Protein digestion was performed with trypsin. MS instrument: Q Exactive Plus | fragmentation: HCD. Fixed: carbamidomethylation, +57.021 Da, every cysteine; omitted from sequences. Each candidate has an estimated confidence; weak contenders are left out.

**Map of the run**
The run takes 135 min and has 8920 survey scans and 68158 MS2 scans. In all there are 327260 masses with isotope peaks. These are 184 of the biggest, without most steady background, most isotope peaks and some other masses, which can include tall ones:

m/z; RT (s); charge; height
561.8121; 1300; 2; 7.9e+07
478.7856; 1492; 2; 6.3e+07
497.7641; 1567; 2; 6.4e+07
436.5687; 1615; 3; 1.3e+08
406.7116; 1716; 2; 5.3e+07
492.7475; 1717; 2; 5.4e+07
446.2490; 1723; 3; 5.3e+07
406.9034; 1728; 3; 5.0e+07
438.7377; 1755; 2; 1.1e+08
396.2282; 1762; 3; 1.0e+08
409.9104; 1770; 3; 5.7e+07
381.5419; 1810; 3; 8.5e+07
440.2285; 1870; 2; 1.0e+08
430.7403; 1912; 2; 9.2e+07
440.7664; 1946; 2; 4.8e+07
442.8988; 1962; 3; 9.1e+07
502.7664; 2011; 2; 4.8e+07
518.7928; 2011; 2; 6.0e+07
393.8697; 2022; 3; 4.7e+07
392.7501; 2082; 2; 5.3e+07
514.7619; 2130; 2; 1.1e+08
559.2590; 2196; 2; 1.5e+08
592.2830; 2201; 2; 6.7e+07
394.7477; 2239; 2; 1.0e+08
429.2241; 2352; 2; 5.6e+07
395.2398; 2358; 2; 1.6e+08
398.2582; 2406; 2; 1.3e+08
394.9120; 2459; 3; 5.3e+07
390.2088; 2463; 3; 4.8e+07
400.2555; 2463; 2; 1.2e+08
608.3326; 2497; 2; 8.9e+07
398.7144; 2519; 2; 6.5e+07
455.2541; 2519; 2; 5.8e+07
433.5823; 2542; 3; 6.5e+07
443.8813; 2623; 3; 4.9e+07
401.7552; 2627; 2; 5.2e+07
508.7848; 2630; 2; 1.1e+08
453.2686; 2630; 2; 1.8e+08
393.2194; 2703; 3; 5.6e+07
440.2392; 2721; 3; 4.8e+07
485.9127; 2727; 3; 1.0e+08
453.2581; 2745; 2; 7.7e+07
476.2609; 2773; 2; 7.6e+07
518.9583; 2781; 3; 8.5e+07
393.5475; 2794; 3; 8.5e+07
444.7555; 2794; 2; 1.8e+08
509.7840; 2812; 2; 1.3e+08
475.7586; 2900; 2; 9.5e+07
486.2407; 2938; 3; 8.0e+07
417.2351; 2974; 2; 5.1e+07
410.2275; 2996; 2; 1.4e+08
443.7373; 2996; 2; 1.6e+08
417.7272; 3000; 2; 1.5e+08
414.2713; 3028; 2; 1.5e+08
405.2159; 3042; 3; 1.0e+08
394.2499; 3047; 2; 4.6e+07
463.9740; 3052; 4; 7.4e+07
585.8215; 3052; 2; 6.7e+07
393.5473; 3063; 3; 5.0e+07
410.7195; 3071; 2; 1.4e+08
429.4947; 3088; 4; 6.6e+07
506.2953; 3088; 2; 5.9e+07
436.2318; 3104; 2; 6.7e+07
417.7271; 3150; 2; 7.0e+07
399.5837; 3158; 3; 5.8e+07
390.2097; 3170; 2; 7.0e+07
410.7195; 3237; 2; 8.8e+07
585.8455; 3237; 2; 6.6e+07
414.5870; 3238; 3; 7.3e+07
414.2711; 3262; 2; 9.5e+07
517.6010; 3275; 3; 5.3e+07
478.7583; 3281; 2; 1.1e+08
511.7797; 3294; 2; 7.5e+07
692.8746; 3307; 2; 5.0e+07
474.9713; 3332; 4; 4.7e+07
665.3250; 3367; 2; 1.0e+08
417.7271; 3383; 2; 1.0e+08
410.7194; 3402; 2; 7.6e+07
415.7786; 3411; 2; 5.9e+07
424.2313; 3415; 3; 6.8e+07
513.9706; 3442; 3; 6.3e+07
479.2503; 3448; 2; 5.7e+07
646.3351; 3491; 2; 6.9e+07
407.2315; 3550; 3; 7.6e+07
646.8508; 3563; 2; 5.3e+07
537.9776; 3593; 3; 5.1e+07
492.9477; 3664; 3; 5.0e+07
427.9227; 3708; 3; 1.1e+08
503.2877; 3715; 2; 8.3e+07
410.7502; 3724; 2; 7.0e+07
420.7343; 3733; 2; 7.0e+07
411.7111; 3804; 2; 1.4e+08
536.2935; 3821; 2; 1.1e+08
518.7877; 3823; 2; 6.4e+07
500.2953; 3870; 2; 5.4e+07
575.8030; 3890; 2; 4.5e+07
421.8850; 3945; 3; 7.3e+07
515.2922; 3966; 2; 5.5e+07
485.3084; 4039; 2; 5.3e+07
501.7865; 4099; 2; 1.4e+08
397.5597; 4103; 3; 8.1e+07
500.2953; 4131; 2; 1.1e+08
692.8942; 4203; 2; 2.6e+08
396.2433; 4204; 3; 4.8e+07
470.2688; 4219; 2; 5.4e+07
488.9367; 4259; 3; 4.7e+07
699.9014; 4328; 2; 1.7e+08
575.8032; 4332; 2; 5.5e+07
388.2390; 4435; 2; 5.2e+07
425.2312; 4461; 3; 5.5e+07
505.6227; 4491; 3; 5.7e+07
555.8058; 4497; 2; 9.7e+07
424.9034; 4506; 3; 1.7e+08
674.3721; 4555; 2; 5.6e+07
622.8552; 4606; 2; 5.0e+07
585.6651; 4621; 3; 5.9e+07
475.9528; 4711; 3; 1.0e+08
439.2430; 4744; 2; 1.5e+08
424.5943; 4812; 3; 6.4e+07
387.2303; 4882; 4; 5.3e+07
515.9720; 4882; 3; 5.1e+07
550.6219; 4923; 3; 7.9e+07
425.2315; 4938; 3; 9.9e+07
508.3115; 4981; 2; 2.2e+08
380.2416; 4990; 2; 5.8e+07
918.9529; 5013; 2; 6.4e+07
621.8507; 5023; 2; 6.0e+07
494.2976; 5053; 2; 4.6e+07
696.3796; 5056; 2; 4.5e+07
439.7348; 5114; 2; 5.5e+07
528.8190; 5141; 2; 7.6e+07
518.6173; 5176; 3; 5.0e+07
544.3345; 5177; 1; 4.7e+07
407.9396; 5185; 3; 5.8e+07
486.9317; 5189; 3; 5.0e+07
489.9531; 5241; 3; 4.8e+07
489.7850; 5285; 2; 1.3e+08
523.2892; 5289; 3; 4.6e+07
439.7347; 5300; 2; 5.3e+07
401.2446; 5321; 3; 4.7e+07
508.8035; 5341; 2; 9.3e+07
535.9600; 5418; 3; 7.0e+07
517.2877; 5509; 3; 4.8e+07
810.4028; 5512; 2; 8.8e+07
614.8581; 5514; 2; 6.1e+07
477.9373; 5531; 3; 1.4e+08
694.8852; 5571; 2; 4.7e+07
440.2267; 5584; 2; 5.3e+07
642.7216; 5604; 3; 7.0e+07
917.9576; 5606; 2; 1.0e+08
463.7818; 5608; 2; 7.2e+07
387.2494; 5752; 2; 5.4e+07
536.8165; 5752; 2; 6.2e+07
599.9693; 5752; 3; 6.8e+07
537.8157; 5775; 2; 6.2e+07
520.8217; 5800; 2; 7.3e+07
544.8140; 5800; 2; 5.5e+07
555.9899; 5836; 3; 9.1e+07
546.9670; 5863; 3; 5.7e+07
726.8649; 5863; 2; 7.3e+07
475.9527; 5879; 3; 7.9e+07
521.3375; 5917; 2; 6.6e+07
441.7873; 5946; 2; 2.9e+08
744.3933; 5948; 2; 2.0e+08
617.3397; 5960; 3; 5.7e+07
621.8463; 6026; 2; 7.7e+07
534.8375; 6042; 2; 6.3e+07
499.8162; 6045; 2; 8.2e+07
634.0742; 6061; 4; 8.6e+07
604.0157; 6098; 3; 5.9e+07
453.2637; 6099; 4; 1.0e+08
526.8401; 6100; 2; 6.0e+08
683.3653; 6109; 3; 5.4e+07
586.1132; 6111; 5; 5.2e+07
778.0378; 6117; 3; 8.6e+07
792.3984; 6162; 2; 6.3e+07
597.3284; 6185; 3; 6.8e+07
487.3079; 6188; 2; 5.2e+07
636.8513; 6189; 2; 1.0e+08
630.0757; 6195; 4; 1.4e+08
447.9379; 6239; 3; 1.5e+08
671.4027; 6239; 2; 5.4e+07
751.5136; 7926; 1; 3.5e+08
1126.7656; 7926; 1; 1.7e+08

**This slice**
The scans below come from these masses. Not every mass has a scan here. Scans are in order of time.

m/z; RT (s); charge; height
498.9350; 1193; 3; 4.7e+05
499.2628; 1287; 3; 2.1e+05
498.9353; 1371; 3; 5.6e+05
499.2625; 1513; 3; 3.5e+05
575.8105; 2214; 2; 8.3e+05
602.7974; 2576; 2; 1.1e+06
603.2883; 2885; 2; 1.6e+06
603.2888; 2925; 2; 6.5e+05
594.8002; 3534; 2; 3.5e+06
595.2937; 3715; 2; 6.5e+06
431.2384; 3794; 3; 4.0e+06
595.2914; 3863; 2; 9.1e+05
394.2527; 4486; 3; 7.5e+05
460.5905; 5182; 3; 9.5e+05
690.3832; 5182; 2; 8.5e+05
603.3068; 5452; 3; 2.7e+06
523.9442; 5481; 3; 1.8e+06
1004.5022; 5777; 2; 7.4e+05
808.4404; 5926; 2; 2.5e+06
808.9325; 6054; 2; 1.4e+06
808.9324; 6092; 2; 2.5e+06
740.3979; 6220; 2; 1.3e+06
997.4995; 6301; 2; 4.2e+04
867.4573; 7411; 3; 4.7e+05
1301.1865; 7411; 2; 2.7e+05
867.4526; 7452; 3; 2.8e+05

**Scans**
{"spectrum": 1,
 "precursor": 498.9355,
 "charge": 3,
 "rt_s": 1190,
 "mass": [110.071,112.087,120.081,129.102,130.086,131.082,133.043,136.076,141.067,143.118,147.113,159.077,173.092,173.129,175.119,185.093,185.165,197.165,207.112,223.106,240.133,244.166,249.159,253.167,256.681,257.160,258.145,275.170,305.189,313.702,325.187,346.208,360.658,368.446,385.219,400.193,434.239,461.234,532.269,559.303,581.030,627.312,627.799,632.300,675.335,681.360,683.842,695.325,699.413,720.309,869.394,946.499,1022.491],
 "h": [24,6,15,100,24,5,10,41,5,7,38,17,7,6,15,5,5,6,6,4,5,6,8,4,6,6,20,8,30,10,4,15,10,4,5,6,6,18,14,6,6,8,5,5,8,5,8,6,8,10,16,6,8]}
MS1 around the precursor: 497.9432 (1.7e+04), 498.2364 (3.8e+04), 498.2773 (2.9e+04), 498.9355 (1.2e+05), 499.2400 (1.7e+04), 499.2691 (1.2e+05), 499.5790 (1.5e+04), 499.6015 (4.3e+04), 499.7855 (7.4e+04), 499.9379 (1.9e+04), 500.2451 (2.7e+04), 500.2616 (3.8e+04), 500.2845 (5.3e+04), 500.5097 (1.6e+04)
Suggested sequence: KIIRN[+0.9840]SSYADAQK, good, 90%
Fragment annotation: y1-H2O at 129.102 | Imm-Y at 136.076 | y1 at 147.113 | b5-NH3^2+ at 305.189 | y1-NH3 at 130.086 | y2-NH3 at 258.145 | y4 at 461.234 | y8 at 869.394 | y3 at 346.208 | y5 at 532.269 | b5^2+ at 313.702 | y11^2+ at 627.312 | y12-NH3^2+ at 675.335 | y12^2+ at 683.842 | y2 at 275.170 | y6 at 695.325 | b8-NH3 at 946.499 | y2-H2O at 257.160 | Imm-R-NH3 at 112.087 | internal IRN[+0.9840] at 385.219

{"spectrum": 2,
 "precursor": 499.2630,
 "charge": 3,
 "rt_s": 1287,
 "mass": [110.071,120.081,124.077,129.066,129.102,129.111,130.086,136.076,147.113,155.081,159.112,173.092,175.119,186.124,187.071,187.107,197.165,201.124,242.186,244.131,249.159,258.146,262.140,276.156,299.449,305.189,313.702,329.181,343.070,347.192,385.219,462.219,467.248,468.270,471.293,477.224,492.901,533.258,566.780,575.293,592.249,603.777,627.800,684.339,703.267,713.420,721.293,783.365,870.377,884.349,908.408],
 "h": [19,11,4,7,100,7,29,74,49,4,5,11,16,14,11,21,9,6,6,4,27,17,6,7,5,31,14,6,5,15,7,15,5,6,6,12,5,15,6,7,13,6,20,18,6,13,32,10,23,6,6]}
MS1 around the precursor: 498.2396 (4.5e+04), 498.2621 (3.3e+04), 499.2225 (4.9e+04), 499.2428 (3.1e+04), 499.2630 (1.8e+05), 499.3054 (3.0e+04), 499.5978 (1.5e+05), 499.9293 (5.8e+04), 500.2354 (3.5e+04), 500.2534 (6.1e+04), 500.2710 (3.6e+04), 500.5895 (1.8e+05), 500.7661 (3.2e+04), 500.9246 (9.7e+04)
Relative to scan 1, this peptide measures about 0.98 Da heavier. Recurring here: scan 1's b5^2+ and y1. Moved by the same mass: scan 1's y2 to 276.156, y3 to 347.192, y4 to 462.219, y5 to 533.258, y8 to 870.377.
Suggested sequence: KIIRN[+0.9840]SSYADAQ[+0.9840]K, firm, 98%
Fragment annotation: y1-H2O at 129.102 | Imm-Y at 136.076 | y1 at 147.113 | b5-NH3^2+ at 305.189 | y1-NH3 at 130.086 | y8 at 870.377 | y11^2+ at 627.800 | y12^2+ at 684.339 | y2-H2O at 258.146 | y4 at 462.219 | y3 at 347.192 | y5 at 533.258 | b5^2+ at 313.702 | b6 at 713.420 | internal AD at 187.071 | y7 at 783.365 | y2 at 276.156 | internal IRN[+0.9840] at 385.219 | b10^2+ at 575.293 | y3-H2O at 329.181 | b2 at 242.186 | b10-NH3^2+ at 566.780

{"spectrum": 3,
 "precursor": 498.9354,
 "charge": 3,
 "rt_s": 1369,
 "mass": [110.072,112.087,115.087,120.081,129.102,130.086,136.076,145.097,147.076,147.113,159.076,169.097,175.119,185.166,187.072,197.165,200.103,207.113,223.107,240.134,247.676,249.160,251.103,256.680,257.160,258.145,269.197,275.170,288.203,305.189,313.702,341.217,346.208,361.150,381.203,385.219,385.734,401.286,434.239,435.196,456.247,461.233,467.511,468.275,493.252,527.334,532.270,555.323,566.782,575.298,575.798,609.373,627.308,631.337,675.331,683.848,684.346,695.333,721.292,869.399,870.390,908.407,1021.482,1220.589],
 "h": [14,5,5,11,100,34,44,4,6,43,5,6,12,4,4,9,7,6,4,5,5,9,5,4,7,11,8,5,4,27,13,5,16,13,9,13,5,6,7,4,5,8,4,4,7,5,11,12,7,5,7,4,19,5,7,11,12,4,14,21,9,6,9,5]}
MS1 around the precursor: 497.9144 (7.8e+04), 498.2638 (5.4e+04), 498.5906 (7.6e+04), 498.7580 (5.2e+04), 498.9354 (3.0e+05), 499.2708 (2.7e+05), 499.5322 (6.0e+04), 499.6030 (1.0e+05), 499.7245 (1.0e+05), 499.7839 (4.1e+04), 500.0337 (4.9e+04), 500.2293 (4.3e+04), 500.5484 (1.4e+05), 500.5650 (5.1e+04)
Same precursor as scan 1, but 3 min later. Shared peaks include that scan's y2, y3, y4, y5, y6, y8, y11^2+ and y12^2+.
Suggested sequence: KIIRN[+0.9840]SSYADAQK, good, 90%
Fragment annotation: y1-H2O at 129.102 | Imm-Y at 136.076 | y1 at 147.113 | y1-NH3 at 130.086 | b5-NH3^2+ at 305.189 | y8 at 869.399 | y11^2+ at 627.308 | y3 at 346.208 | internal IRN[+0.9840] at 385.219 | b5^2+ at 313.702 | y12^2+ isotope at 684.346 | y12^2+ at 683.848 | y5 at 532.270 | y2-NH3 at 258.145 | y4 at 461.233 | b10-NH3^2+ at 566.782 | internal AQ at 200.103 | y2-H2O at 257.160 | y12-NH3^2+ at 675.331 | prec-NH3^3+ at 493.252 | y2 at 275.170 | b10^2+ at 575.298 | Imm-R-NH3 at 112.087 | internal AD-CO at 159.076 | internal SY at 251.103 | b4-NH3^2+ at 247.676 | internal SY-CO at 223.107 | internal AD at 187.072 | y8^2+ at 435.196 | y6 at 695.333 | b5-NH3 at 609.373

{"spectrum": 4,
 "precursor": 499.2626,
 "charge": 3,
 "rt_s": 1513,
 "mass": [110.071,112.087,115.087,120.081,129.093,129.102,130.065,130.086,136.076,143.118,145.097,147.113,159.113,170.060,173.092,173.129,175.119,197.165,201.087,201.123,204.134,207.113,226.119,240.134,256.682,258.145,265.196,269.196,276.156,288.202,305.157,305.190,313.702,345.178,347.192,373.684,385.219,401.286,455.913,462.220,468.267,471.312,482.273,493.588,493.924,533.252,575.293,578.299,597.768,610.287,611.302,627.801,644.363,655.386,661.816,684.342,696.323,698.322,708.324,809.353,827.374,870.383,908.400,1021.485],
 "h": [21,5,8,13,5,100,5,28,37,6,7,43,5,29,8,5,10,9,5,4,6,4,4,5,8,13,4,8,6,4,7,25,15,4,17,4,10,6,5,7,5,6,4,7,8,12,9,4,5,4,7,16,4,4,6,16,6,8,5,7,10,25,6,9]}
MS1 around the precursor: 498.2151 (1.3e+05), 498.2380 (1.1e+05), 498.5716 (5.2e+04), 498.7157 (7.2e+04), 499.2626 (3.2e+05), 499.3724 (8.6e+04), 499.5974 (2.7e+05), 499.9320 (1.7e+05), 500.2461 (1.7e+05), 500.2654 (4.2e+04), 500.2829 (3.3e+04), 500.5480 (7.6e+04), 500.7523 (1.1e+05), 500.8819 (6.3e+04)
Same precursor as scan 2, but 4 min later. The peaks in common include scan 2's y1, y2, y3, y4, y5, y8, y11^2+ and y12^2+.
Suggested sequence: KIIRN[+0.9840]SSYADAQ[+0.9840]K, good, 95%
Fragment annotation: y1-H2O at 129.102 | y1 at 147.113 | Imm-Y at 136.076 | y1-NH3 at 130.086 | y8 at 870.383 | b5-NH3^2+ at 305.190 | y3 at 347.192 | y12^2+ at 684.342 | y11^2+ at 627.801 | b5^2+ at 313.702 | y2-H2O at 258.145 | y5 at 533.252 | internal IRN[+0.9840] at 385.219 | b10^2+ at 575.293 | prec-NH3^3+ isotope at 493.924 | y4 at 462.220 | prec-NH3^3+ at 493.588 | y6 at 696.323 | y2 at 276.156 | Imm-R-NH3 at 112.087 | b8^2+ at 482.273

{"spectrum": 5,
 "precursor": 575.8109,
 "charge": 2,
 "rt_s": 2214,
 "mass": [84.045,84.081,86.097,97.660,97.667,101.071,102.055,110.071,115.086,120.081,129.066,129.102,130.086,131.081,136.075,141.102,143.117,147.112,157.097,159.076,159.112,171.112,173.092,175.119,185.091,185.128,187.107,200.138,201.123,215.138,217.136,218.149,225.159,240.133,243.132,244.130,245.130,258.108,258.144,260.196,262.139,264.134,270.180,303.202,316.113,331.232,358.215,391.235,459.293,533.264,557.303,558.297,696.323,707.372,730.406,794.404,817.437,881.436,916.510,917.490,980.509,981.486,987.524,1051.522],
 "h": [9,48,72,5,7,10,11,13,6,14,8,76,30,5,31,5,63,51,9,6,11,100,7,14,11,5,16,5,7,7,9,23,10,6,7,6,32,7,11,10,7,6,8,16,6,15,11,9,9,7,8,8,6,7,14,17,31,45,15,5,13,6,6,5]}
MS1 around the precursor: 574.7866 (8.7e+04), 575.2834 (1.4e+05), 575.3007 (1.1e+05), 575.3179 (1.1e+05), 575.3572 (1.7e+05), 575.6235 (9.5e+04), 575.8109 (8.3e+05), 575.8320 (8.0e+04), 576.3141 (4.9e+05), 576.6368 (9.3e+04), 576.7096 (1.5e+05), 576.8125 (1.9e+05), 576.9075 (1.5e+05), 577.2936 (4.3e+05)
Suggested sequence: VAVSSTM[+15.9949]GVGVK, good, 95%
Fragment annotation: b2 at 171.112 | y1-H2O at 129.102 | a2 at 143.117 | y1 at 147.112 | Imm-K-NH3 at 84.081 | y9 at 881.436 | y9-CH4SO at 817.437 | y1-NH3 at 130.086 | y8 at 794.404 | y3 at 303.202 | y10-CH4SO at 916.510 | y8-CH4SO at 730.406 | y10 at 980.509 | internal AVS at 258.144 | y5 at 459.293 | b3 at 270.180 | y7 at 707.372 | internal AVS-H2O at 240.133

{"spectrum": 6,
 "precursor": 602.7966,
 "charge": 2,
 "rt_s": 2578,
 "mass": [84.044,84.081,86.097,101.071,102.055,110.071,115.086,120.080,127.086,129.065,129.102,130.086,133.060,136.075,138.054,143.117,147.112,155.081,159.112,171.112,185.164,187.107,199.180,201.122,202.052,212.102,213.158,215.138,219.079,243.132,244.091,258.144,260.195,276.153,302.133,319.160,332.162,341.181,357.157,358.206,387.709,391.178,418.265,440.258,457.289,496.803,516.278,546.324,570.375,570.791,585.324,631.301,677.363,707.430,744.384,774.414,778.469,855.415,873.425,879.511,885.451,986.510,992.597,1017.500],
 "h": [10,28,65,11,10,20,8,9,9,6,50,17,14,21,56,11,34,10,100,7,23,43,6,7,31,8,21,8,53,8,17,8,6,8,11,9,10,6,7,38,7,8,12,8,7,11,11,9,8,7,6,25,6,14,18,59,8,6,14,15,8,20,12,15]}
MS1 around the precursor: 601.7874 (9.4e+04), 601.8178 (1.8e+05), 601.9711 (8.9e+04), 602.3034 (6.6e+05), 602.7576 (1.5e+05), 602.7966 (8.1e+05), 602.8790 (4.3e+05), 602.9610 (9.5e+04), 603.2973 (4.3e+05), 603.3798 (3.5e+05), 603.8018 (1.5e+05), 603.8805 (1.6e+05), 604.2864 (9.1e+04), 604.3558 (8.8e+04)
Suggested sequence: AM[+15.9949]IELDGTPNK, firm, 99%
Fragment annotation: Imm-L/I at 86.097 | b2 at 219.079 | y1-H2O at 129.102 | y3 at 358.206 | y1 at 147.112 | Imm-K-NH3 at 84.081 | y6 at 631.301 | y9 at 986.510 | y7 at 744.384 | y1-NH3 at 130.086 | y8 at 873.425 | y5 at 516.278 | b2-CH4SO at 155.081 | b3 at 332.162 | Imm-E-H2O at 84.044 | Imm-E at 102.055 | prec-CH4SO^2+ at 570.791 | y3-NH3 at 341.181 | y8-H2O at 855.415

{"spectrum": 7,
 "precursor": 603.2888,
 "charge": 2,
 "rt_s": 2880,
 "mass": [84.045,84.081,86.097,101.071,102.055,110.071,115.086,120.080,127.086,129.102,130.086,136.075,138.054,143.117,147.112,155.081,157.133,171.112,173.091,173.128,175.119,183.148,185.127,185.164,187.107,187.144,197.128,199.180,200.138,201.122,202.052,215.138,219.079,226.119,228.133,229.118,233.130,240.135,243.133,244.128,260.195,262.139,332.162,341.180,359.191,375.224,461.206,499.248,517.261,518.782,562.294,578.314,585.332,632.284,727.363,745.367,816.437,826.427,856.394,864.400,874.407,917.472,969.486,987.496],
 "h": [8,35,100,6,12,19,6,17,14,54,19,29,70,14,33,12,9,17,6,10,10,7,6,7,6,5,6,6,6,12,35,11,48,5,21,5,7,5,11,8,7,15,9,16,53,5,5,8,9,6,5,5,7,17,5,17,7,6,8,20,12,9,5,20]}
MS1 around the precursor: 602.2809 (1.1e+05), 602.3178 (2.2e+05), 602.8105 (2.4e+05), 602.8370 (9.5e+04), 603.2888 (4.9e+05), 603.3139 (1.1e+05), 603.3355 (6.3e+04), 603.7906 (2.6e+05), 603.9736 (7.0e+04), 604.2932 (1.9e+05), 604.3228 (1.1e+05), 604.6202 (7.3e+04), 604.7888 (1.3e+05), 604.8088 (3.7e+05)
Against scan 6, this peptide measures about 0.98 Da heavier. Shared peaks include that scan's b2, b3 and y1. Moved by the same mass: scan 6's y3 to 359.191, y5 to 517.261, y6 to 632.284, y7 to 745.367, y8 to 874.407.
Suggested sequence: AM[+15.9949]IELDGTPN[+0.9840]K, firm, 99%
Fragment annotation: Imm-L/I at 86.097 | y1-H2O at 129.102 | y3 at 359.191 | b2 at 219.079 | Imm-K-NH3 at 84.081 | y1 at 147.112 | y9 at 987.496 | y1-NH3 at 130.086 | y7 at 745.367 | y6 at 632.284 | y3-H2O at 341.180 | y2 at 262.139 | Imm-E at 102.055 | y8 at 874.407 | b2-CH4SO at 155.081 | b3 at 332.162 | y5 at 517.261 | Imm-E-H2O at 84.045 | y5-H2O at 499.248 | y2-H2O at 244.128 | y8-H2O at 856.394 | y7-H2O at 727.363 | b4 at 461.206 | y9-H2O at 969.486

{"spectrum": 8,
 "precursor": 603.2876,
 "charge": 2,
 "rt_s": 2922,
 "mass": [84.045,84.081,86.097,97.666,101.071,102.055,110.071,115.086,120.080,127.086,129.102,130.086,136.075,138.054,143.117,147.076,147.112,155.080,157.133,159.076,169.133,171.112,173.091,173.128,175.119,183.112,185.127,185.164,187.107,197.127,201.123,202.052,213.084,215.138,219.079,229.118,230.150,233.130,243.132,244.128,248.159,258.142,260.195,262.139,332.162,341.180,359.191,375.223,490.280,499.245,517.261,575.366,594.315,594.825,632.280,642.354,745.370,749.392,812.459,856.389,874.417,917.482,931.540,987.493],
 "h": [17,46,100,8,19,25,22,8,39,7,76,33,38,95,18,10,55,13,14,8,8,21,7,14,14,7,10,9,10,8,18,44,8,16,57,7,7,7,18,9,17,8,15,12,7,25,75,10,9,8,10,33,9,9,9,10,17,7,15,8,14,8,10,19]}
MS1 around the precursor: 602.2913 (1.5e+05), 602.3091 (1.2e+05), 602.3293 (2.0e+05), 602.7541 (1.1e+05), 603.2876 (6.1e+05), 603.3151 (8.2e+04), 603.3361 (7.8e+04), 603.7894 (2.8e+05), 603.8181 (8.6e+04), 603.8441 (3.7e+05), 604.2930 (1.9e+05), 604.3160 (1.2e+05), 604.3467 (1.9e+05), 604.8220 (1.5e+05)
Same precursor as scan 7. Recurring here: scan 7's y1, y2, y3, y5, y6, y7, y8 and y9.
Suggested sequence: AM[+15.9949]IELDGTPN[+0.9840]K, firm, 99%
Fragment annotation: Imm-L/I at 86.097 | y1-H2O at 129.102 | y3 at 359.191 | b2 at 219.079 | y1 at 147.112 | Imm-K-NH3 at 84.081 | y1-NH3 at 130.086 | Imm-E at 102.055 | y3-H2O at 341.180 | y9 at 987.493 | Imm-E-H2O at 84.045 | y7 at 745.370 | y8 at 874.417 | b2-CH4SO at 155.080 | y2 at 262.139 | y5 at 517.261 | y2-H2O at 244.128 | y6 at 632.280 | y5-H2O at 499.245 | b3 at 332.162

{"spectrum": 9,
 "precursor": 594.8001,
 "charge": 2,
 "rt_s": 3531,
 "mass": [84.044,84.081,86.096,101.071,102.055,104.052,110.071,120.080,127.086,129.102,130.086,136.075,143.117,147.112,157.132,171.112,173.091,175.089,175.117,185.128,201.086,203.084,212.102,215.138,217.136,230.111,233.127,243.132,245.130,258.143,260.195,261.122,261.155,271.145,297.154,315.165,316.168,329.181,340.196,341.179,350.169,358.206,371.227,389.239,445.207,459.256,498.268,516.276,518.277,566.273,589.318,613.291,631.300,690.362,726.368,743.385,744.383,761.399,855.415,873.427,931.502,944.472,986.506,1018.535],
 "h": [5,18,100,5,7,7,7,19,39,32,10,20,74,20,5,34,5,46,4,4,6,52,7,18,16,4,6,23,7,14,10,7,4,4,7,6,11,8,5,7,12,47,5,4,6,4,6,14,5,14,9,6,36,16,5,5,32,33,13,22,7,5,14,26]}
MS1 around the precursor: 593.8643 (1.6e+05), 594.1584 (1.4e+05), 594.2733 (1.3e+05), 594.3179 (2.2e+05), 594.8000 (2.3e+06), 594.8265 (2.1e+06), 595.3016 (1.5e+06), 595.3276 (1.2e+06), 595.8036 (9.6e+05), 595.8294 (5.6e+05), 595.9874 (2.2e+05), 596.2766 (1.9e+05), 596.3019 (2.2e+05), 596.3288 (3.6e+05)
Against scan 6, this peptide measures about 15.99 Da lighter. Shared peaks include scan 6's y1, y3, y5, y6, y7, y8 and y9. Shifted by that mass: that scan's b2 to 203.084, b3 to 316.168.
Suggested sequence: AMIELDGTPNK, firm, 99%
Fragment annotation: Imm-L/I at 86.096 | b2 at 203.084 | y3 at 358.206 | a2 at 175.089 | y6 at 631.300 | y7 at 744.383 | y1-H2O at 129.102 | internal IE at 243.132 | y8 at 873.427 | y1 at 147.112 | internal IE-CO at 215.138 | Imm-K-NH3 at 84.081 | internal MI-CO at 217.136 | y5 at 516.276 | y9 at 986.506 | y8-H2O at 855.415 | b3 at 316.168 | y1-NH3 at 130.086 | y3-NH3 at 341.179 | internal PN at 212.102 | Imm-E at 102.055 | Imm-M at 104.052 | internal MI at 245.130 | y6-H2O at 613.291 | y5-H2O at 498.268 | b4 at 445.207 | y7-H2O at 726.368 | y3-H2O at 340.196 | Imm-E-H2O at 84.044 | y4 at 459.256 | y2 at 261.155

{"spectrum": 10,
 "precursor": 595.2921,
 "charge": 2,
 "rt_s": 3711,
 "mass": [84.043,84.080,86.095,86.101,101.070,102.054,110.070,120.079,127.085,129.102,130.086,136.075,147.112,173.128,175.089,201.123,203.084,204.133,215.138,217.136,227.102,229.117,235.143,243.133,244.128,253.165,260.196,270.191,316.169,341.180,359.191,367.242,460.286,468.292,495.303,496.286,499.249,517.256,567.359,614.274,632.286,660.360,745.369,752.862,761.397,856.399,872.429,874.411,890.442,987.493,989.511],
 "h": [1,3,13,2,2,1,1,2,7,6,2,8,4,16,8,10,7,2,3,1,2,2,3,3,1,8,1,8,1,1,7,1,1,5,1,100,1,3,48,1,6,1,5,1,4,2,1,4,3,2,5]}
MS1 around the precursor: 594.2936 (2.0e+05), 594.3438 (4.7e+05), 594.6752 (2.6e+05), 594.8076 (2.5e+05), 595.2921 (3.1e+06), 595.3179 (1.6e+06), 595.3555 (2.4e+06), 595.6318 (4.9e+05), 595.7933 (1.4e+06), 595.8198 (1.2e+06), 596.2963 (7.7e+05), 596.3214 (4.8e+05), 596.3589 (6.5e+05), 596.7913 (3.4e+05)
Compared with scan 9, this peptide measures about 0.98 Da heavier. The peaks in common include that scan's b2, b3 and y1. Moved by the same mass: scan 9's y3 to 359.191, y5 to 517.256, y6 to 632.286, y7 to 745.369, y8 to 874.411.
Suggested sequence: AMIELDGTPN[+0.9840]K, firm, 98%
Fragment annotation: Imm-L/I at 86.095 | a2 at 175.089 | y3 at 359.191 | b2 at 203.084 | y6 at 632.286 | y1-H2O at 129.102 | y7 at 745.369 | y1 at 147.112 | y8 at 874.411 | Imm-K-NH3 at 84.080 | y5 at 517.256 | y9 at 987.493 | y1-NH3 at 130.086 | y8-H2O at 856.399 | Imm-E-H2O at 84.043 | Imm-E at 102.054 | b3 at 316.169 | y2-H2O at 244.128 | y6-H2O at 614.274 | y3-H2O at 341.180 | y5-H2O at 499.249

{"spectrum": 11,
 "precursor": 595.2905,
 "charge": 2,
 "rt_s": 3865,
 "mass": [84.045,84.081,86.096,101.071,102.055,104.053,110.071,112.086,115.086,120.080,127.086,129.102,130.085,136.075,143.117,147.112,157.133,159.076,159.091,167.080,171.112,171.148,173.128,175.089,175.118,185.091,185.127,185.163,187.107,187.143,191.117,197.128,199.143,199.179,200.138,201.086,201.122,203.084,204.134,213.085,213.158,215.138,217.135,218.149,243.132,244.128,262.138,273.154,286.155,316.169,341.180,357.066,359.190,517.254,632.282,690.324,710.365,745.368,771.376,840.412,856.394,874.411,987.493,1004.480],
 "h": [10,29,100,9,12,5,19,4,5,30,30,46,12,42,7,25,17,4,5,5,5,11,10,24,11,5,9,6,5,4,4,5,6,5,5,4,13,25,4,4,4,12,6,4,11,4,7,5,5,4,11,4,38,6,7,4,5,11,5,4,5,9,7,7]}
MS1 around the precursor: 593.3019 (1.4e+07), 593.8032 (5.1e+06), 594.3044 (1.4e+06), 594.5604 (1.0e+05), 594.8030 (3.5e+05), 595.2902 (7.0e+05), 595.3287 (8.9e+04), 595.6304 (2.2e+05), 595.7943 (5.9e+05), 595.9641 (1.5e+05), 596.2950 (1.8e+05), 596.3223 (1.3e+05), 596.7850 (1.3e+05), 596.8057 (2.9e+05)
Same precursor as scan 10, but 3 min later. Recurring here: scan 10's b3, y1, y3, y5, y6, y7, y8 and y9.
Suggested sequence: AMIELDGTPN[+0.9840]K, firm, 99%
Fragment annotation: Imm-L/I at 86.096 | y1-H2O at 129.102 | y3 at 359.190 | Imm-K-NH3 at 84.081 | b2 at 203.084 | y1 at 147.112 | a2 at 175.089 | Imm-E at 102.055 | y1-NH3 at 130.085 | y7 at 745.368 | y3-H2O at 341.180 | Imm-E-H2O at 84.045 | y8 at 874.411 | y6 at 632.282 | y2 at 262.138 | y9 at 987.493 | y5 at 517.254 | Imm-M at 104.053 | y8-H2O at 856.394 | y2-H2O at 244.128 | b3 at 316.169

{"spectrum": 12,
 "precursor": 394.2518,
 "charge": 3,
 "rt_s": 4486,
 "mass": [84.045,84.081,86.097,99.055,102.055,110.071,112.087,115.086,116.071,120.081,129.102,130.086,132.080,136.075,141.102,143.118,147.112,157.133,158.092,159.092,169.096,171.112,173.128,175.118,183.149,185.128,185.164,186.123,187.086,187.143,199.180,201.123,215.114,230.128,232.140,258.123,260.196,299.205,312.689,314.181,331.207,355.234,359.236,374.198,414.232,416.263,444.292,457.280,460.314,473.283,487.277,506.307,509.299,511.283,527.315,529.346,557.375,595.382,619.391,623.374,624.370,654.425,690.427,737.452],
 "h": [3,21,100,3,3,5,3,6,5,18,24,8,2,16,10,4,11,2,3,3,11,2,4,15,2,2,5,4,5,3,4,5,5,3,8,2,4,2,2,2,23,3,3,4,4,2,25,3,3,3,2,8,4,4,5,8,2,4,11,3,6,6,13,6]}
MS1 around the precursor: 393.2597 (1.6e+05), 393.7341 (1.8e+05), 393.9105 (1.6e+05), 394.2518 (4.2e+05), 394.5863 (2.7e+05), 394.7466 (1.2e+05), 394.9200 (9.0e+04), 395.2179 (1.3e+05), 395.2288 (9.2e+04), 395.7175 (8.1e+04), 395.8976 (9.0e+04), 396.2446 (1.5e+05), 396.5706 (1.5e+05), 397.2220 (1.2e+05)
Suggested sequence: IGKLDPLIVGR, firm, 99%
Fragment annotation: Imm-L/I at 86.097 | y4 at 444.292 | y3 at 331.207 | Imm-K-NH3 at 84.081 | y1 at 175.118 | b3-H2O^2+ at 141.102 | y2 at 232.140 | b6 at 624.370 | y6 at 654.425 | b7 at 737.452 | b5 at 527.315 | y2-NH3 at 215.114 | a2 at 143.118 | internal GK at 186.123 | internal GKLD at 414.232 | y1-NH3 at 158.092 | Imm-R-NH3 at 112.087 | b3 at 299.205 | y5 at 557.375 | y3-NH3 at 314.181 | b2 at 171.112 | b6^2+ at 312.689

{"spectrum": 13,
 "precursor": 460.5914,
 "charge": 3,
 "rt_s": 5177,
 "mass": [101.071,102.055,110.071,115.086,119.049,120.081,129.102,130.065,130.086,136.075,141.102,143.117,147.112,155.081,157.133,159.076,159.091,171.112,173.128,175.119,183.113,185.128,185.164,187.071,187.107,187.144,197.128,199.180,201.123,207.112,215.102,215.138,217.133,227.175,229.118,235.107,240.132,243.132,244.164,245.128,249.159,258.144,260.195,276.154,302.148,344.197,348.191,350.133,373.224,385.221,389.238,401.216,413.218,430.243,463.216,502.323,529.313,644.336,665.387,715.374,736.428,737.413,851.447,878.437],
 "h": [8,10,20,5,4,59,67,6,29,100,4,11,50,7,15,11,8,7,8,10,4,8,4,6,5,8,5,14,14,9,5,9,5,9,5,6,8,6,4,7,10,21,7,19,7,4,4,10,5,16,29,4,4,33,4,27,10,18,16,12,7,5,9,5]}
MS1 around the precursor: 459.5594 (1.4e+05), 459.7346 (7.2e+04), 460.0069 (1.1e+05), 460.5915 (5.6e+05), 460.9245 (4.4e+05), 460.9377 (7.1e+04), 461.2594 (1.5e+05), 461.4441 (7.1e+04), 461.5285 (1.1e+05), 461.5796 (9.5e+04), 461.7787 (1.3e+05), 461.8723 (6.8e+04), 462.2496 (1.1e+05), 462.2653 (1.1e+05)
Suggested sequence: KGPFVDAYLLEK, firm, 99%
Fragment annotation: Imm-Y at 136.075 | y1-H2O at 129.102 | Imm-F at 120.081 | y1 at 147.112 | b4 at 430.243 | y3 at 389.238 | y1-NH3 at 130.086 | y4 at 502.323 | y2-H2O at 258.144 | y2 at 276.154 | b6 at 644.336 | y5 at 665.387 | internal LL-CO at 199.180 | b7 at 715.374 | internal DA-CO at 159.076 | internal DAY at 350.133 | b5 at 529.313 | Imm-E at 102.055 | internal LL at 227.175 | y7 at 851.447 | internal LE-CO at 215.138 | b4-NH3^2+ at 207.112 | internal PF at 245.128 | internal GPF at 302.148 | internal GP at 155.081 | y6 at 736.428 | internal AY at 235.107 | internal DA at 187.071 | internal LE at 243.132 | internal VD at 215.102 | b8 at 878.437 | internal PF-CO at 217.133 | internal VD-CO at 187.107 | internal GPFV at 401.216 | internal DAYL at 463.216 | b4-NH3 at 413.218 | internal PFV at 344.197 | internal AYL at 348.191

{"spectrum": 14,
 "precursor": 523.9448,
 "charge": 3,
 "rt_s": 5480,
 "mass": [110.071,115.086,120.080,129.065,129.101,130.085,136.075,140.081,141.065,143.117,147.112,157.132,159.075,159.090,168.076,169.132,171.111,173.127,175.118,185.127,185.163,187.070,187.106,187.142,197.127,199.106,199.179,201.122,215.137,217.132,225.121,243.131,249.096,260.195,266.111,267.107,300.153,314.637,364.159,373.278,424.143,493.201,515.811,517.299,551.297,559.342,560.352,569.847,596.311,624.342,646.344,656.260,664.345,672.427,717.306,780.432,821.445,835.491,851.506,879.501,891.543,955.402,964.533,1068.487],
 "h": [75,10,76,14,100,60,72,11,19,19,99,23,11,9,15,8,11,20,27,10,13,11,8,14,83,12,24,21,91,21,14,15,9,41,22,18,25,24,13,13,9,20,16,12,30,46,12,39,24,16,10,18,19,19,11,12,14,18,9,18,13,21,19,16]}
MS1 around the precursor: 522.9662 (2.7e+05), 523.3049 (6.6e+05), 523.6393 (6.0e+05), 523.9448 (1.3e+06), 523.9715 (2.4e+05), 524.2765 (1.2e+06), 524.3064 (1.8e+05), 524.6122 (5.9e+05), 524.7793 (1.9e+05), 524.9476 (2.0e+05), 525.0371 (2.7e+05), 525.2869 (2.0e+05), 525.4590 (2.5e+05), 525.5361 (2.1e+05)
Suggested sequence: ELPEHEYLGELIK, firm, 99%
Fragment annotation: y1-H2O at 129.101 | y1 at 147.112 | a2 at 215.137 | Imm-H at 110.071 | Imm-Y at 136.075 | y1-NH3 at 130.085 | y5 at 559.342 | y2 at 260.195 | y9^2+ at 551.297 | internal LGE at 300.153 | internal PEHE at 493.201 | y6 at 672.427 | internal LG-CO at 143.117 | y8 at 964.533 | y11^2+ at 664.345 | internal EH at 267.107 | y7 at 835.491 | internal PEHEY at 656.260 | b9 at 1068.487 | b2 at 243.131 | b2-H2O at 225.121 | y3^2+ at 187.142 | y3 at 373.278 | internal PEH at 364.159 | internal GE at 187.070 | internal GE-CO at 159.075 | internal LG at 171.111 | internal EH-H2O at 249.096

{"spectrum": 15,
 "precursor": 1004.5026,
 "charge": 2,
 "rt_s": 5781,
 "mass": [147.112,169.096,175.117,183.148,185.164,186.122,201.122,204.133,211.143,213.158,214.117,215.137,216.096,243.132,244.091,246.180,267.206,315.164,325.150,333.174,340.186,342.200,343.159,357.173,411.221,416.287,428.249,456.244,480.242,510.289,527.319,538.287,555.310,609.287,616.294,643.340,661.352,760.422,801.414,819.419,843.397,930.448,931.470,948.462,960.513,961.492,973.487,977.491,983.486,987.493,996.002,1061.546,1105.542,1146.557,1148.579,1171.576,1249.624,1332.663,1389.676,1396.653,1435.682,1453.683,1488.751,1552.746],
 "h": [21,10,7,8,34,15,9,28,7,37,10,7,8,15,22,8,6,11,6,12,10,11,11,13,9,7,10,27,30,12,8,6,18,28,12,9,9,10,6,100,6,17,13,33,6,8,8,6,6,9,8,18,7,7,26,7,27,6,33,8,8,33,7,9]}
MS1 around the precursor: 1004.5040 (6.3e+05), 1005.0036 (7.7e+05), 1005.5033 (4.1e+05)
Suggested sequence: VLENVGM[+15.9949]TSIEPIEFEGK, firm, 99%
Fragment annotation: y7 at 819.419 | b2 at 213.158 | a2 at 185.164 | y8 at 948.462 | y13-CH4SO at 1389.676 | y13 at 1453.683 | y4 at 480.242 | y2 at 204.133 | y5 at 609.287 | b4 at 456.244 | y11 at 1249.624 | y10 at 1148.579 | internal EN at 244.091 | y1 at 147.112 | b5 at 555.310 | y9 at 1061.546 | y8-H2O at 930.448 | y2-H2O at 186.122 | internal LE at 243.132 | internal LEN at 357.173 | y3 at 333.174 | internal PIEFE at 616.294 | y3-H2O at 315.164 | internal ENV at 343.159 | b3 at 342.200 | internal IEP at 340.186 | internal NV at 214.117 | a4 at 428.249 | internal SI at 201.122 | y14 at 1552.746 | y12 at 1396.653 | y13-H2O at 1435.682 | internal PI-CO at 183.148 | internal EN-CO at 216.096 | a5 at 527.319 | y14-CH4SO at 1488.751 | internal LE-CO at 215.137 | internal PI at 211.143 | internal ENV-H2O at 325.150 | y12-CH4SO at 1332.663 | y7-H2O at 801.414 | b5-NH3 at 538.287

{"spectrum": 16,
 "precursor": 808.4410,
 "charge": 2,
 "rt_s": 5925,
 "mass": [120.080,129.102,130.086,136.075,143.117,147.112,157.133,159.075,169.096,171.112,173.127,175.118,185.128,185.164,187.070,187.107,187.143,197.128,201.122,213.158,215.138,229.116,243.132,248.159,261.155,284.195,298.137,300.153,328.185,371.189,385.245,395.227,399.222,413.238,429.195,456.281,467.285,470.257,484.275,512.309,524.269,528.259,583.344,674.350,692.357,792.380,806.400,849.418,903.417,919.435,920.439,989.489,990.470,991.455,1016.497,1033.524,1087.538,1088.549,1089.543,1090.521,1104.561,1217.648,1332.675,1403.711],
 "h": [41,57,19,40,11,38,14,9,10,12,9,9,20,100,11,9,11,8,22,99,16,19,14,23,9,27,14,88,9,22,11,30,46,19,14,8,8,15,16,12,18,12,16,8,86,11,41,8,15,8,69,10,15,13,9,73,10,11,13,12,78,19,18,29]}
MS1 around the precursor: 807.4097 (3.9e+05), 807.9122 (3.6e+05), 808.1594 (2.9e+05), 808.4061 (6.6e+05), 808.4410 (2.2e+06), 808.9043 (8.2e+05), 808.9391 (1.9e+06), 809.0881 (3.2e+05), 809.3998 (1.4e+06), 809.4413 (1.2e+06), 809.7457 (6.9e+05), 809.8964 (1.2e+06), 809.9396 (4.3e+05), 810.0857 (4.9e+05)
Suggested sequence: VLADLALNNPAEFTK, firm, 99%
Fragment annotation: a2 at 185.164 | b2 at 213.158 | internal LAD at 300.153 | y6 at 692.357 | y10 at 1104.561 | y9 at 1033.524 | y8 at 920.439 | y1-H2O at 129.102 | b4 at 399.222 | Imm-F at 120.080 | y7 at 806.400 | y1 at 147.112 | y3 at 395.227 | y13 at 1403.711 | b3 at 284.195 | y2 at 248.159 | internal DL-CO at 201.122 | internal ADLA at 371.189 | internal LA at 185.128 | y1-NH3 at 130.086 | y11 at 1217.648 | internal LADL at 413.238 | internal DL at 229.116 | y4 at 524.269 | y12 at 1332.675 | b6 at 583.344 | y8-NH3 at 903.417 | internal LA-CO at 157.133 | internal PAE at 298.137 | y10-NH3 2nd isotope at 1089.543 | b5 at 512.309 | y10-NH3 isotope at 1088.549 | internal AD at 187.070 | internal PA at 169.096 | y10-NH3 at 1087.538 | internal AD-CO at 159.075 | y9-NH3 at 1016.497 | y6-H2O at 674.350

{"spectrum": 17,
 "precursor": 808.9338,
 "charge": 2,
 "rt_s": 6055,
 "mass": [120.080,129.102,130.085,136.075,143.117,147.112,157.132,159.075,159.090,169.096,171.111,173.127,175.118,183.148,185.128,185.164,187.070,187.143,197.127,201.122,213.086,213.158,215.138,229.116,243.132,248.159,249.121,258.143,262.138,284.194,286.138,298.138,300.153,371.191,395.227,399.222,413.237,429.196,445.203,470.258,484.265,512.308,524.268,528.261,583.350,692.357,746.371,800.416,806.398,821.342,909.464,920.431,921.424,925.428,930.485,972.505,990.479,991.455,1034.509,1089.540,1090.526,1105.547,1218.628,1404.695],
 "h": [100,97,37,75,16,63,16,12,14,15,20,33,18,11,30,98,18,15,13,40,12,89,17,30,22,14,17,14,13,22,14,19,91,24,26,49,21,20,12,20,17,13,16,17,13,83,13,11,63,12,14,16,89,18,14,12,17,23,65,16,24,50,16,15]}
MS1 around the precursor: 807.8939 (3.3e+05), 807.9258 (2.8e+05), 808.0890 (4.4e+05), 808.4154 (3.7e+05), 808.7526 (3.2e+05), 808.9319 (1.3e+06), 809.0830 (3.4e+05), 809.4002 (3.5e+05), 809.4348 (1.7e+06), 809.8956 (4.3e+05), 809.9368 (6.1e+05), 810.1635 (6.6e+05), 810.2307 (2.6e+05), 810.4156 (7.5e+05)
Against scan 16, this peptide measures about 0.99 Da heavier. Shared peaks include that scan's b4, b5, y1, y2, y3, y4, y6 and y7. Shifted by that mass: scan 16's y8 to 921.424, y9 to 1034.509, y10 to 1105.547, y11 to 1218.628, y13 to 1404.695.
Suggested sequence: VLADLALN[+0.9840]NPAEFTK, good, 95%
Fragment annotation: Imm-F at 120.080 | a2 at 185.164 | y1-H2O at 129.102 | internal LAD at 300.153 | y8 at 921.424 | b2 at 213.158 | y6 at 692.357 | y9 at 1034.509 | y1 at 147.112 | y7 at 806.398 | y10 at 1105.547 | b4 at 399.222 | internal DL-CO at 201.122 | y1-NH3 at 130.085 | internal DL at 229.116 | internal LA at 185.128 | y3 at 395.227 | internal ADLA at 371.191 | b3 at 284.194 | internal LADL at 413.237 | internal PAE at 298.138 | internal AD at 187.070 | internal FT at 249.121 | y4 at 524.268 | y11 at 1218.628 | internal LA-CO at 157.132 | internal PA at 169.096 | y13 at 1404.695 | y2 at 248.159 | b5 at 512.308 | internal AD-CO at 159.075 | internal PAEF at 445.203 | prec-NH3^2+ at 800.416

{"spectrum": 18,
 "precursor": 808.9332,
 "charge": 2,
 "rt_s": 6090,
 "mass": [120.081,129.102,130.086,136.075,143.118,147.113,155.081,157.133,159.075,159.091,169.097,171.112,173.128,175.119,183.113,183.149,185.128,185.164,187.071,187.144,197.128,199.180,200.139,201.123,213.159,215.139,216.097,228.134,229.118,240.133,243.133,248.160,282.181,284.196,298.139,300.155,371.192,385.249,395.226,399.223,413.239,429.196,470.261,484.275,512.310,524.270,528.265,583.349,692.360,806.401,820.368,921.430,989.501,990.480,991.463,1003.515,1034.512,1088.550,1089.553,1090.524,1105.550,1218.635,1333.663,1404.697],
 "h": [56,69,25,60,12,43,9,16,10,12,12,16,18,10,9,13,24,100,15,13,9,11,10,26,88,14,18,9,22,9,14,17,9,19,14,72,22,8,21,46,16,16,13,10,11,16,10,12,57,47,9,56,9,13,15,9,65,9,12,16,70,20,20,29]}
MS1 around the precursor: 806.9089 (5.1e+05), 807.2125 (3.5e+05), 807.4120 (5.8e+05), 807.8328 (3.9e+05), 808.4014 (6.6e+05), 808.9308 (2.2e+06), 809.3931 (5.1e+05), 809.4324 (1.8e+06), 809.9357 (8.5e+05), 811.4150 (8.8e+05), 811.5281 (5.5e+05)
The same precursor as scan 17. Shared peaks include scan 17's y4, y6, y7, y8, y9, y10, y11 and y13.
Suggested sequence: VLADLALN[+0.9840]NPAEFTK, good, 95%
Fragment annotation: a2 at 185.164 | b2 at 213.159 | internal LAD at 300.155 | y10 at 1105.550 | y1-H2O at 129.102 | y9 at 1034.512 | y6 at 692.360 | Imm-F at 120.081 | y8 at 921.430 | y7 at 806.401 | b4 at 399.223 | y1 at 147.113 | y13 at 1404.697 | internal DL-CO at 201.123 | y1-NH3 at 130.086 | internal LA at 185.128 | internal ADLA at 371.192 | internal DL at 229.118 | y3 at 395.226 | y11 at 1218.635 | y12 at 1333.663 | b3 at 284.196 | y2 at 248.160 | y4 at 524.270 | internal LADL at 413.239 | internal LA-CO at 157.133 | internal AD at 187.071 | internal PAE at 298.139 | internal PA at 169.097 | b6 at 583.349 | b5 at 512.310 | internal AD-CO at 159.075

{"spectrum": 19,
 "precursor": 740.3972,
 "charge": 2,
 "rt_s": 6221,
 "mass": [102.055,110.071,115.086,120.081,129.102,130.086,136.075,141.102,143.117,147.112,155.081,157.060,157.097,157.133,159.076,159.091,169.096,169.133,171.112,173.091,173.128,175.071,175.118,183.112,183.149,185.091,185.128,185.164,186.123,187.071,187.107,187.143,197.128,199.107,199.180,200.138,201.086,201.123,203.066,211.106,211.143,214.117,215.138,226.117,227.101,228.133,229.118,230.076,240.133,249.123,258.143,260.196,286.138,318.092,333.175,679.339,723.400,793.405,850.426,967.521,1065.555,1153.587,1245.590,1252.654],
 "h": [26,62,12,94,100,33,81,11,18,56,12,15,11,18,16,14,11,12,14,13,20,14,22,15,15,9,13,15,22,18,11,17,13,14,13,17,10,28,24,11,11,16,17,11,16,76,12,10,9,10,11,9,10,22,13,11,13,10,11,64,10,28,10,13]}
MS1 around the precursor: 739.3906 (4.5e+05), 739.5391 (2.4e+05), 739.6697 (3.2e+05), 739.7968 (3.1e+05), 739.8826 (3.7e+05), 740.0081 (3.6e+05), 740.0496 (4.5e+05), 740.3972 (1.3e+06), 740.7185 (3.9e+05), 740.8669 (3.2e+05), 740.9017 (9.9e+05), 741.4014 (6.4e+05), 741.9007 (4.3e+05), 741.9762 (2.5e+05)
Suggested sequence: INVGEPFTFASGIK, good, 90%
Fragment annotation: y1-H2O at 129.102 | Imm-F at 120.081 | b2 at 228.133 | y9 at 967.521 | y1 at 147.112 | y1-NH3 at 130.086 | y11 at 1153.587 | Imm-E at 102.055 | a2 at 200.138 | y12 at 1252.654 | y7 at 723.400 | b2-NH3 at 211.106 | internal SGI at 258.143 | internal VGE at 286.138 | y2 at 260.196 | internal SGI-H2O at 240.133

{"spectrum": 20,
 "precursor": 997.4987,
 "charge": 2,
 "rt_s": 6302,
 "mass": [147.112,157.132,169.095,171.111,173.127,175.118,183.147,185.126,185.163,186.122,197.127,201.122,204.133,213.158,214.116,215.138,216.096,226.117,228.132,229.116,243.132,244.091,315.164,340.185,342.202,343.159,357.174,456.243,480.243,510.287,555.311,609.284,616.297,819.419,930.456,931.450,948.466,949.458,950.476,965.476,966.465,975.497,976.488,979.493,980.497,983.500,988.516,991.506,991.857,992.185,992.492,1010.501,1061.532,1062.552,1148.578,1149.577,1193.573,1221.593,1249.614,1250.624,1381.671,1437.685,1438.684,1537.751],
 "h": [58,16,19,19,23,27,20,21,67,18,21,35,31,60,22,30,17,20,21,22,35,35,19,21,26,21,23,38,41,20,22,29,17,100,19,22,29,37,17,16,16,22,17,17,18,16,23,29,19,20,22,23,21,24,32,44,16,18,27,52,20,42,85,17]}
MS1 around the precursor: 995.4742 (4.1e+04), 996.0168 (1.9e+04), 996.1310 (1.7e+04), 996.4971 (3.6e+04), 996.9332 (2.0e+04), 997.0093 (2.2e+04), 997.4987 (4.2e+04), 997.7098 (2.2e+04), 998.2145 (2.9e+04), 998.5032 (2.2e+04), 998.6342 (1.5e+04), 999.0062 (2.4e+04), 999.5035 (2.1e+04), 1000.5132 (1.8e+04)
Suggested sequence: VLENVGMTSIEPIEFEGK with an M+2 precursor, good, 90%
Fragment annotation: y7 at 819.419 | y13 isotope at 1438.684 | a2 at 185.163 | b2 at 213.158 | y1 at 147.112 | y11 isotope at 1250.624 | y10 isotope at 1149.577 | y13 at 1437.685 | y4 at 480.243 | b4 at 456.243 | y10 at 1148.578 | y2 at 204.133 | y5 at 609.284 | y8 at 948.466 | y11 at 1249.614 | b3 at 342.202 | internal LEN at 357.174 | b9 at 931.450 | b5 at 555.311 | internal IEP at 340.185 | internal ENV at 343.159 | y8-H2O at 930.456 | y3-H2O at 315.164 | y2-H2O at 186.122 | internal PIEFE at 616.297

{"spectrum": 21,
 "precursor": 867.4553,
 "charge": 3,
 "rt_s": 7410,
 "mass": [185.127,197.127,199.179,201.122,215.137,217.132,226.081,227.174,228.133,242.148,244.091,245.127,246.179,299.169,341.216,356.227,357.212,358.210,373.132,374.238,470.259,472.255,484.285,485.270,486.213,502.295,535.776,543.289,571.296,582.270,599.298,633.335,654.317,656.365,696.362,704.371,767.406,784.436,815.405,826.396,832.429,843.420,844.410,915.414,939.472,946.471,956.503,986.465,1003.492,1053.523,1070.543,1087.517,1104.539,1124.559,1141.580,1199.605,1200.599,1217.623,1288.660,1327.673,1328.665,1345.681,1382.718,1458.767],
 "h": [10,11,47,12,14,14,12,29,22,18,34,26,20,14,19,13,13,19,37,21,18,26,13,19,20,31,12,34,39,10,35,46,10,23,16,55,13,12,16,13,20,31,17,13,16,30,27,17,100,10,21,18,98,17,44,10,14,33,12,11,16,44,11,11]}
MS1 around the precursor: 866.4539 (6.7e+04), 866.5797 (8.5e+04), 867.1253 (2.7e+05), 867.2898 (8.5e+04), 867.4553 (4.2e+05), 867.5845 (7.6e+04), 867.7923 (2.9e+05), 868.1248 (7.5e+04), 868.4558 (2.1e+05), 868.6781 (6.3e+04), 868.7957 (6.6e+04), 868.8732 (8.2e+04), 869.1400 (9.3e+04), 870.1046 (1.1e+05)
Suggested sequence: LLNEEPFINALGALTGNQAMQQVK with an M+1 precursor, firm, 99%
Fragment annotation: y9 at 1003.492 | y10 at 1104.539 | y6 at 704.371 | a2 at 199.179 | y5 at 633.335 | y13 at 1345.681 | b10 at 1141.580 | internal NEE at 373.132 | b5 at 599.298 | internal NE at 244.091 | internal PFINA at 543.289 | y11 at 1217.623 | b7 at 843.420 | y4 at 502.295 | y8 at 946.471 | b2 at 227.174 | b8 at 956.503 | internal PFIN at 472.255 | internal PF at 245.127 | internal LN at 228.133 | b9 at 1070.543 | y3 at 374.238 | y2 at 246.179 | y7 at 832.429 | internal LNEE at 486.213 | b3 at 341.216 | y4-NH3 at 485.270 | internal PFI at 358.210 | b4 at 470.259 | y10-NH3 at 1087.517 | internal ALG at 242.148 | b10-NH3 at 1124.559 | y9-NH3 at 986.465 | y7-NH3 at 815.405 | y13-NH3 at 1328.665 | b8-NH3 at 939.472 | internal PF-CO at 217.132 | internal INA at 299.169 | y11-NH3 at 1200.599 | internal LT at 215.137 | y3-NH3 at 357.212 | y3-H2O at 356.227 | b7-NH3 at 826.396 | y4-H2O at 484.285 | y12 at 1288.660 | internal NE-H2O at 226.081 | b13 at 1382.718 | internal LT-H2O at 197.127 | y13-H2O at 1327.673 | y14 at 1458.767 | y11-H2O at 1199.605 | b5-NH3 at 582.270 | internal AL at 185.127 | b9-NH3 at 1053.523

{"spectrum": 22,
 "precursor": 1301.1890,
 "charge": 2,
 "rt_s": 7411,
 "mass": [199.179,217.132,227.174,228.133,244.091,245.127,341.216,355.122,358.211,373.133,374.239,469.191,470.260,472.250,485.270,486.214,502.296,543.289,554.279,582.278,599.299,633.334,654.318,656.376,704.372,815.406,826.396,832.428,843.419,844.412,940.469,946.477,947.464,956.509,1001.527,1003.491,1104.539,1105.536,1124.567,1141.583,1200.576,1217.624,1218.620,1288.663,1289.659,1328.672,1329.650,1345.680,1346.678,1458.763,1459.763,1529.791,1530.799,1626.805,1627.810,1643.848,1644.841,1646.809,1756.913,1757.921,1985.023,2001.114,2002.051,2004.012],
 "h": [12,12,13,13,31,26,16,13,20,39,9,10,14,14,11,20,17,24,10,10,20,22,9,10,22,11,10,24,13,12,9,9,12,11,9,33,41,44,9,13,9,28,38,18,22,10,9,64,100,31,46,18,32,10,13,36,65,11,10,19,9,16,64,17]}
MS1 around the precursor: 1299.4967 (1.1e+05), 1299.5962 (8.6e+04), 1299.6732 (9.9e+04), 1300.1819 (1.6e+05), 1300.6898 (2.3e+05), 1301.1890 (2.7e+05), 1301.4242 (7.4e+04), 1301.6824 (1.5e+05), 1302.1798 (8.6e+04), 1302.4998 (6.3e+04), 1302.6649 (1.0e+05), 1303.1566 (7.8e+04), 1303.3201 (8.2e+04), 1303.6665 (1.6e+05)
Suggested sequence: LLNEEPFINALGALTGNQAMQQVK with an M+2 precursor, good, 90%; LLNEEPFIN[+0.9840]ALGALTGNQAMQQVK with an M+1 precursor, speculative, 5%
Fragment annotation under the best match: y13 isotope at 1346.678 | y16 isotope at 1644.841 | y13 at 1345.680 | y14 isotope at 1459.763 | y10 isotope at 1105.536 | y10 at 1104.539 | internal NEE at 373.133 | y11 isotope at 1218.620 | y16 at 1643.848 | y9 at 1003.491 | y15 isotope at 1530.799 | internal NE at 244.091 | y14 at 1458.763 | y11 at 1217.624 | internal PF at 245.127 | internal PFINA at 543.289 | y7 at 832.428 | y5 at 633.334 | y12 isotope at 1289.659 | y6 at 704.372 | internal LNEE at 486.214 | internal PFI at 358.211 | b5 at 599.299 | y17 isotope at 1757.921 | y15 at 1529.791 | y12 at 1288.663 | y4 at 502.296 | b3 at 341.216 | internal PFIN at 472.250 | b4 at 470.260 | b2 at 227.174 | b7 at 843.419 | internal NEE-H2O at 355.122 | b10 at 1141.583 | y16-NH3 isotope at 1627.810 | internal LN at 228.133 | internal PF-CO at 217.132 | a2 at 199.179 | y7-NH3 at 815.406 | b8 at 956.509 | y4-NH3 at 485.270 | internal PFINAL at 656.376 | b7-NH3 at 826.396 | b5-NH3 at 582.278 | y17 at 1756.913 | y16-NH3 at 1626.805 | y8 at 946.477 | y3 at 374.239

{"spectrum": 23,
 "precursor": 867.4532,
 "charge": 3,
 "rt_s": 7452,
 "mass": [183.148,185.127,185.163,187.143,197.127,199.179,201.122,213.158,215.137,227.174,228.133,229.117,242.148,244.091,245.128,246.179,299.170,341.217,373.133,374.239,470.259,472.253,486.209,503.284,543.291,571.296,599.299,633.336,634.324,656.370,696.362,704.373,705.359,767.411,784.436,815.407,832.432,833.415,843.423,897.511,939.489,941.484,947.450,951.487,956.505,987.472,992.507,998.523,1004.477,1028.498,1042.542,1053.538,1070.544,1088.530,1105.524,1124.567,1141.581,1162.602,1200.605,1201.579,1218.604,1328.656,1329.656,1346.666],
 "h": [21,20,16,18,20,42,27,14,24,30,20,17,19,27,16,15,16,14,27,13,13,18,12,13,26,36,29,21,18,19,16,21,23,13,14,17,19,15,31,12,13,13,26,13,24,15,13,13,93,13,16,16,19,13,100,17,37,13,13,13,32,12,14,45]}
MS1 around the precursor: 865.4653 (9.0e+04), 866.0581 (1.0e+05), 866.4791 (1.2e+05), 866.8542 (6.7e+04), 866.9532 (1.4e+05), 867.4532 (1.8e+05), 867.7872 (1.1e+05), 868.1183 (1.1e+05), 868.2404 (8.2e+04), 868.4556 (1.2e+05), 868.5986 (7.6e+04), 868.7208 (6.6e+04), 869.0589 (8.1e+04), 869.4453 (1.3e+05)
Suggested sequence: LLNEEPFINALGALTGNQAMQ[+0.9840]QVK, tentative, 55%; LLNEEPFINALGALTGN[+0.9840]QAMQQVK, speculative, 25%; LLNEEPFINALGALTGNQ[+0.9840]AMQQVK, speculative, 10%
Fragment annotation under the best match: y10 at 1105.524 | y9 at 1004.477 | y13 at 1346.666 | a2 at 199.179 | b10 at 1141.581 | y11 at 1218.604 | b7 at 843.423 | b2 at 227.174 | b5 at 599.299 | internal NE at 244.091 | internal NEE at 373.133 | internal PFINA at 543.291 | y8 at 947.450 | internal LT at 215.137 | b8 at 956.505 | y6 at 705.359 | internal LT-H2O at 197.127 | internal LN at 228.133 | internal AL at 185.127 | internal PFINAL at 656.370 | b9 at 1070.544 | internal ALG at 242.148 | internal PFIN at 472.253 | internal LT-CO at 187.143 | y5 at 634.324 | b10-NH3 at 1124.567 | internal PF at 245.128 | b9-NH3 at 1053.538 | b6 at 696.362 | internal INA at 299.170 | y7 at 833.415 | y2 at 246.179 | y13-NH3 at 1329.656 | b3 at 341.217 | y11-H2O at 1200.605 | y4 at 503.284 | b4 at 470.259 | y3 at 374.239 | b8-NH3 at 939.489 | y19-H2O^2+ at 992.507 | y11-NH3 at 1201.579 | y13-H2O at 1328.656

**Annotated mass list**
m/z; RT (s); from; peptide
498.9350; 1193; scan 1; KIIRN[+0.9840]SSYADAQK
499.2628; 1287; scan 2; KIIRN[+0.9840]SSYADAQ[+0.9840]K
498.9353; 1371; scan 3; KIIRN[+0.9840]SSYADAQK
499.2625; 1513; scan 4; KIIRN[+0.9840]SSYADAQ[+0.9840]K
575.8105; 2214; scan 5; VAVSSTM[+15.9949]GVGVK
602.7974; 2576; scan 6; AM[+15.9949]IELDGTPNK
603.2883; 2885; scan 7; AM[+15.9949]IELDGTPN[+0.9840]K
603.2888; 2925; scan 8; AM[+15.9949]IELDGTPN[+0.9840]K
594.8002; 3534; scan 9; AMIELDGTPNK
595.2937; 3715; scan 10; AMIELDGTPN[+0.9840]K
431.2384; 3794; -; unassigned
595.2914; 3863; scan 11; AMIELDGTPN[+0.9840]K
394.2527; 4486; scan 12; IGKLDPLIVGR
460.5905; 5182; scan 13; KGPFVDAYLLEK
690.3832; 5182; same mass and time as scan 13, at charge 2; KGPFVDAYLLEK
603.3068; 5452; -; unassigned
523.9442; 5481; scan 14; ELPEHEYLGELIK
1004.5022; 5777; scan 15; VLENVGM[+15.9949]TSIEPIEFEGK
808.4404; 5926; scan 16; VLADLALNNPAEFTK
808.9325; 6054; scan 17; VLADLALN[+0.9840]NPAEFTK
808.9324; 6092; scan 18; VLADLALN[+0.9840]NPAEFTK
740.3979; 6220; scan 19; INVGEPFTFASGIK
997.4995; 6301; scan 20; VLENVGMTSIEPIEFEGK with an M+2 precursor
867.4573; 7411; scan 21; LLNEEPFINALGALTGNQAMQQVK with an M+1 precursor
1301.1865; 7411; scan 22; LLNEEPFINALGALTGNQAMQQVK with an M+2 precursor
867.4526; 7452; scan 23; LLNEEPFINALGALTGNQAMQ[+0.9840]QVK (site uncertain)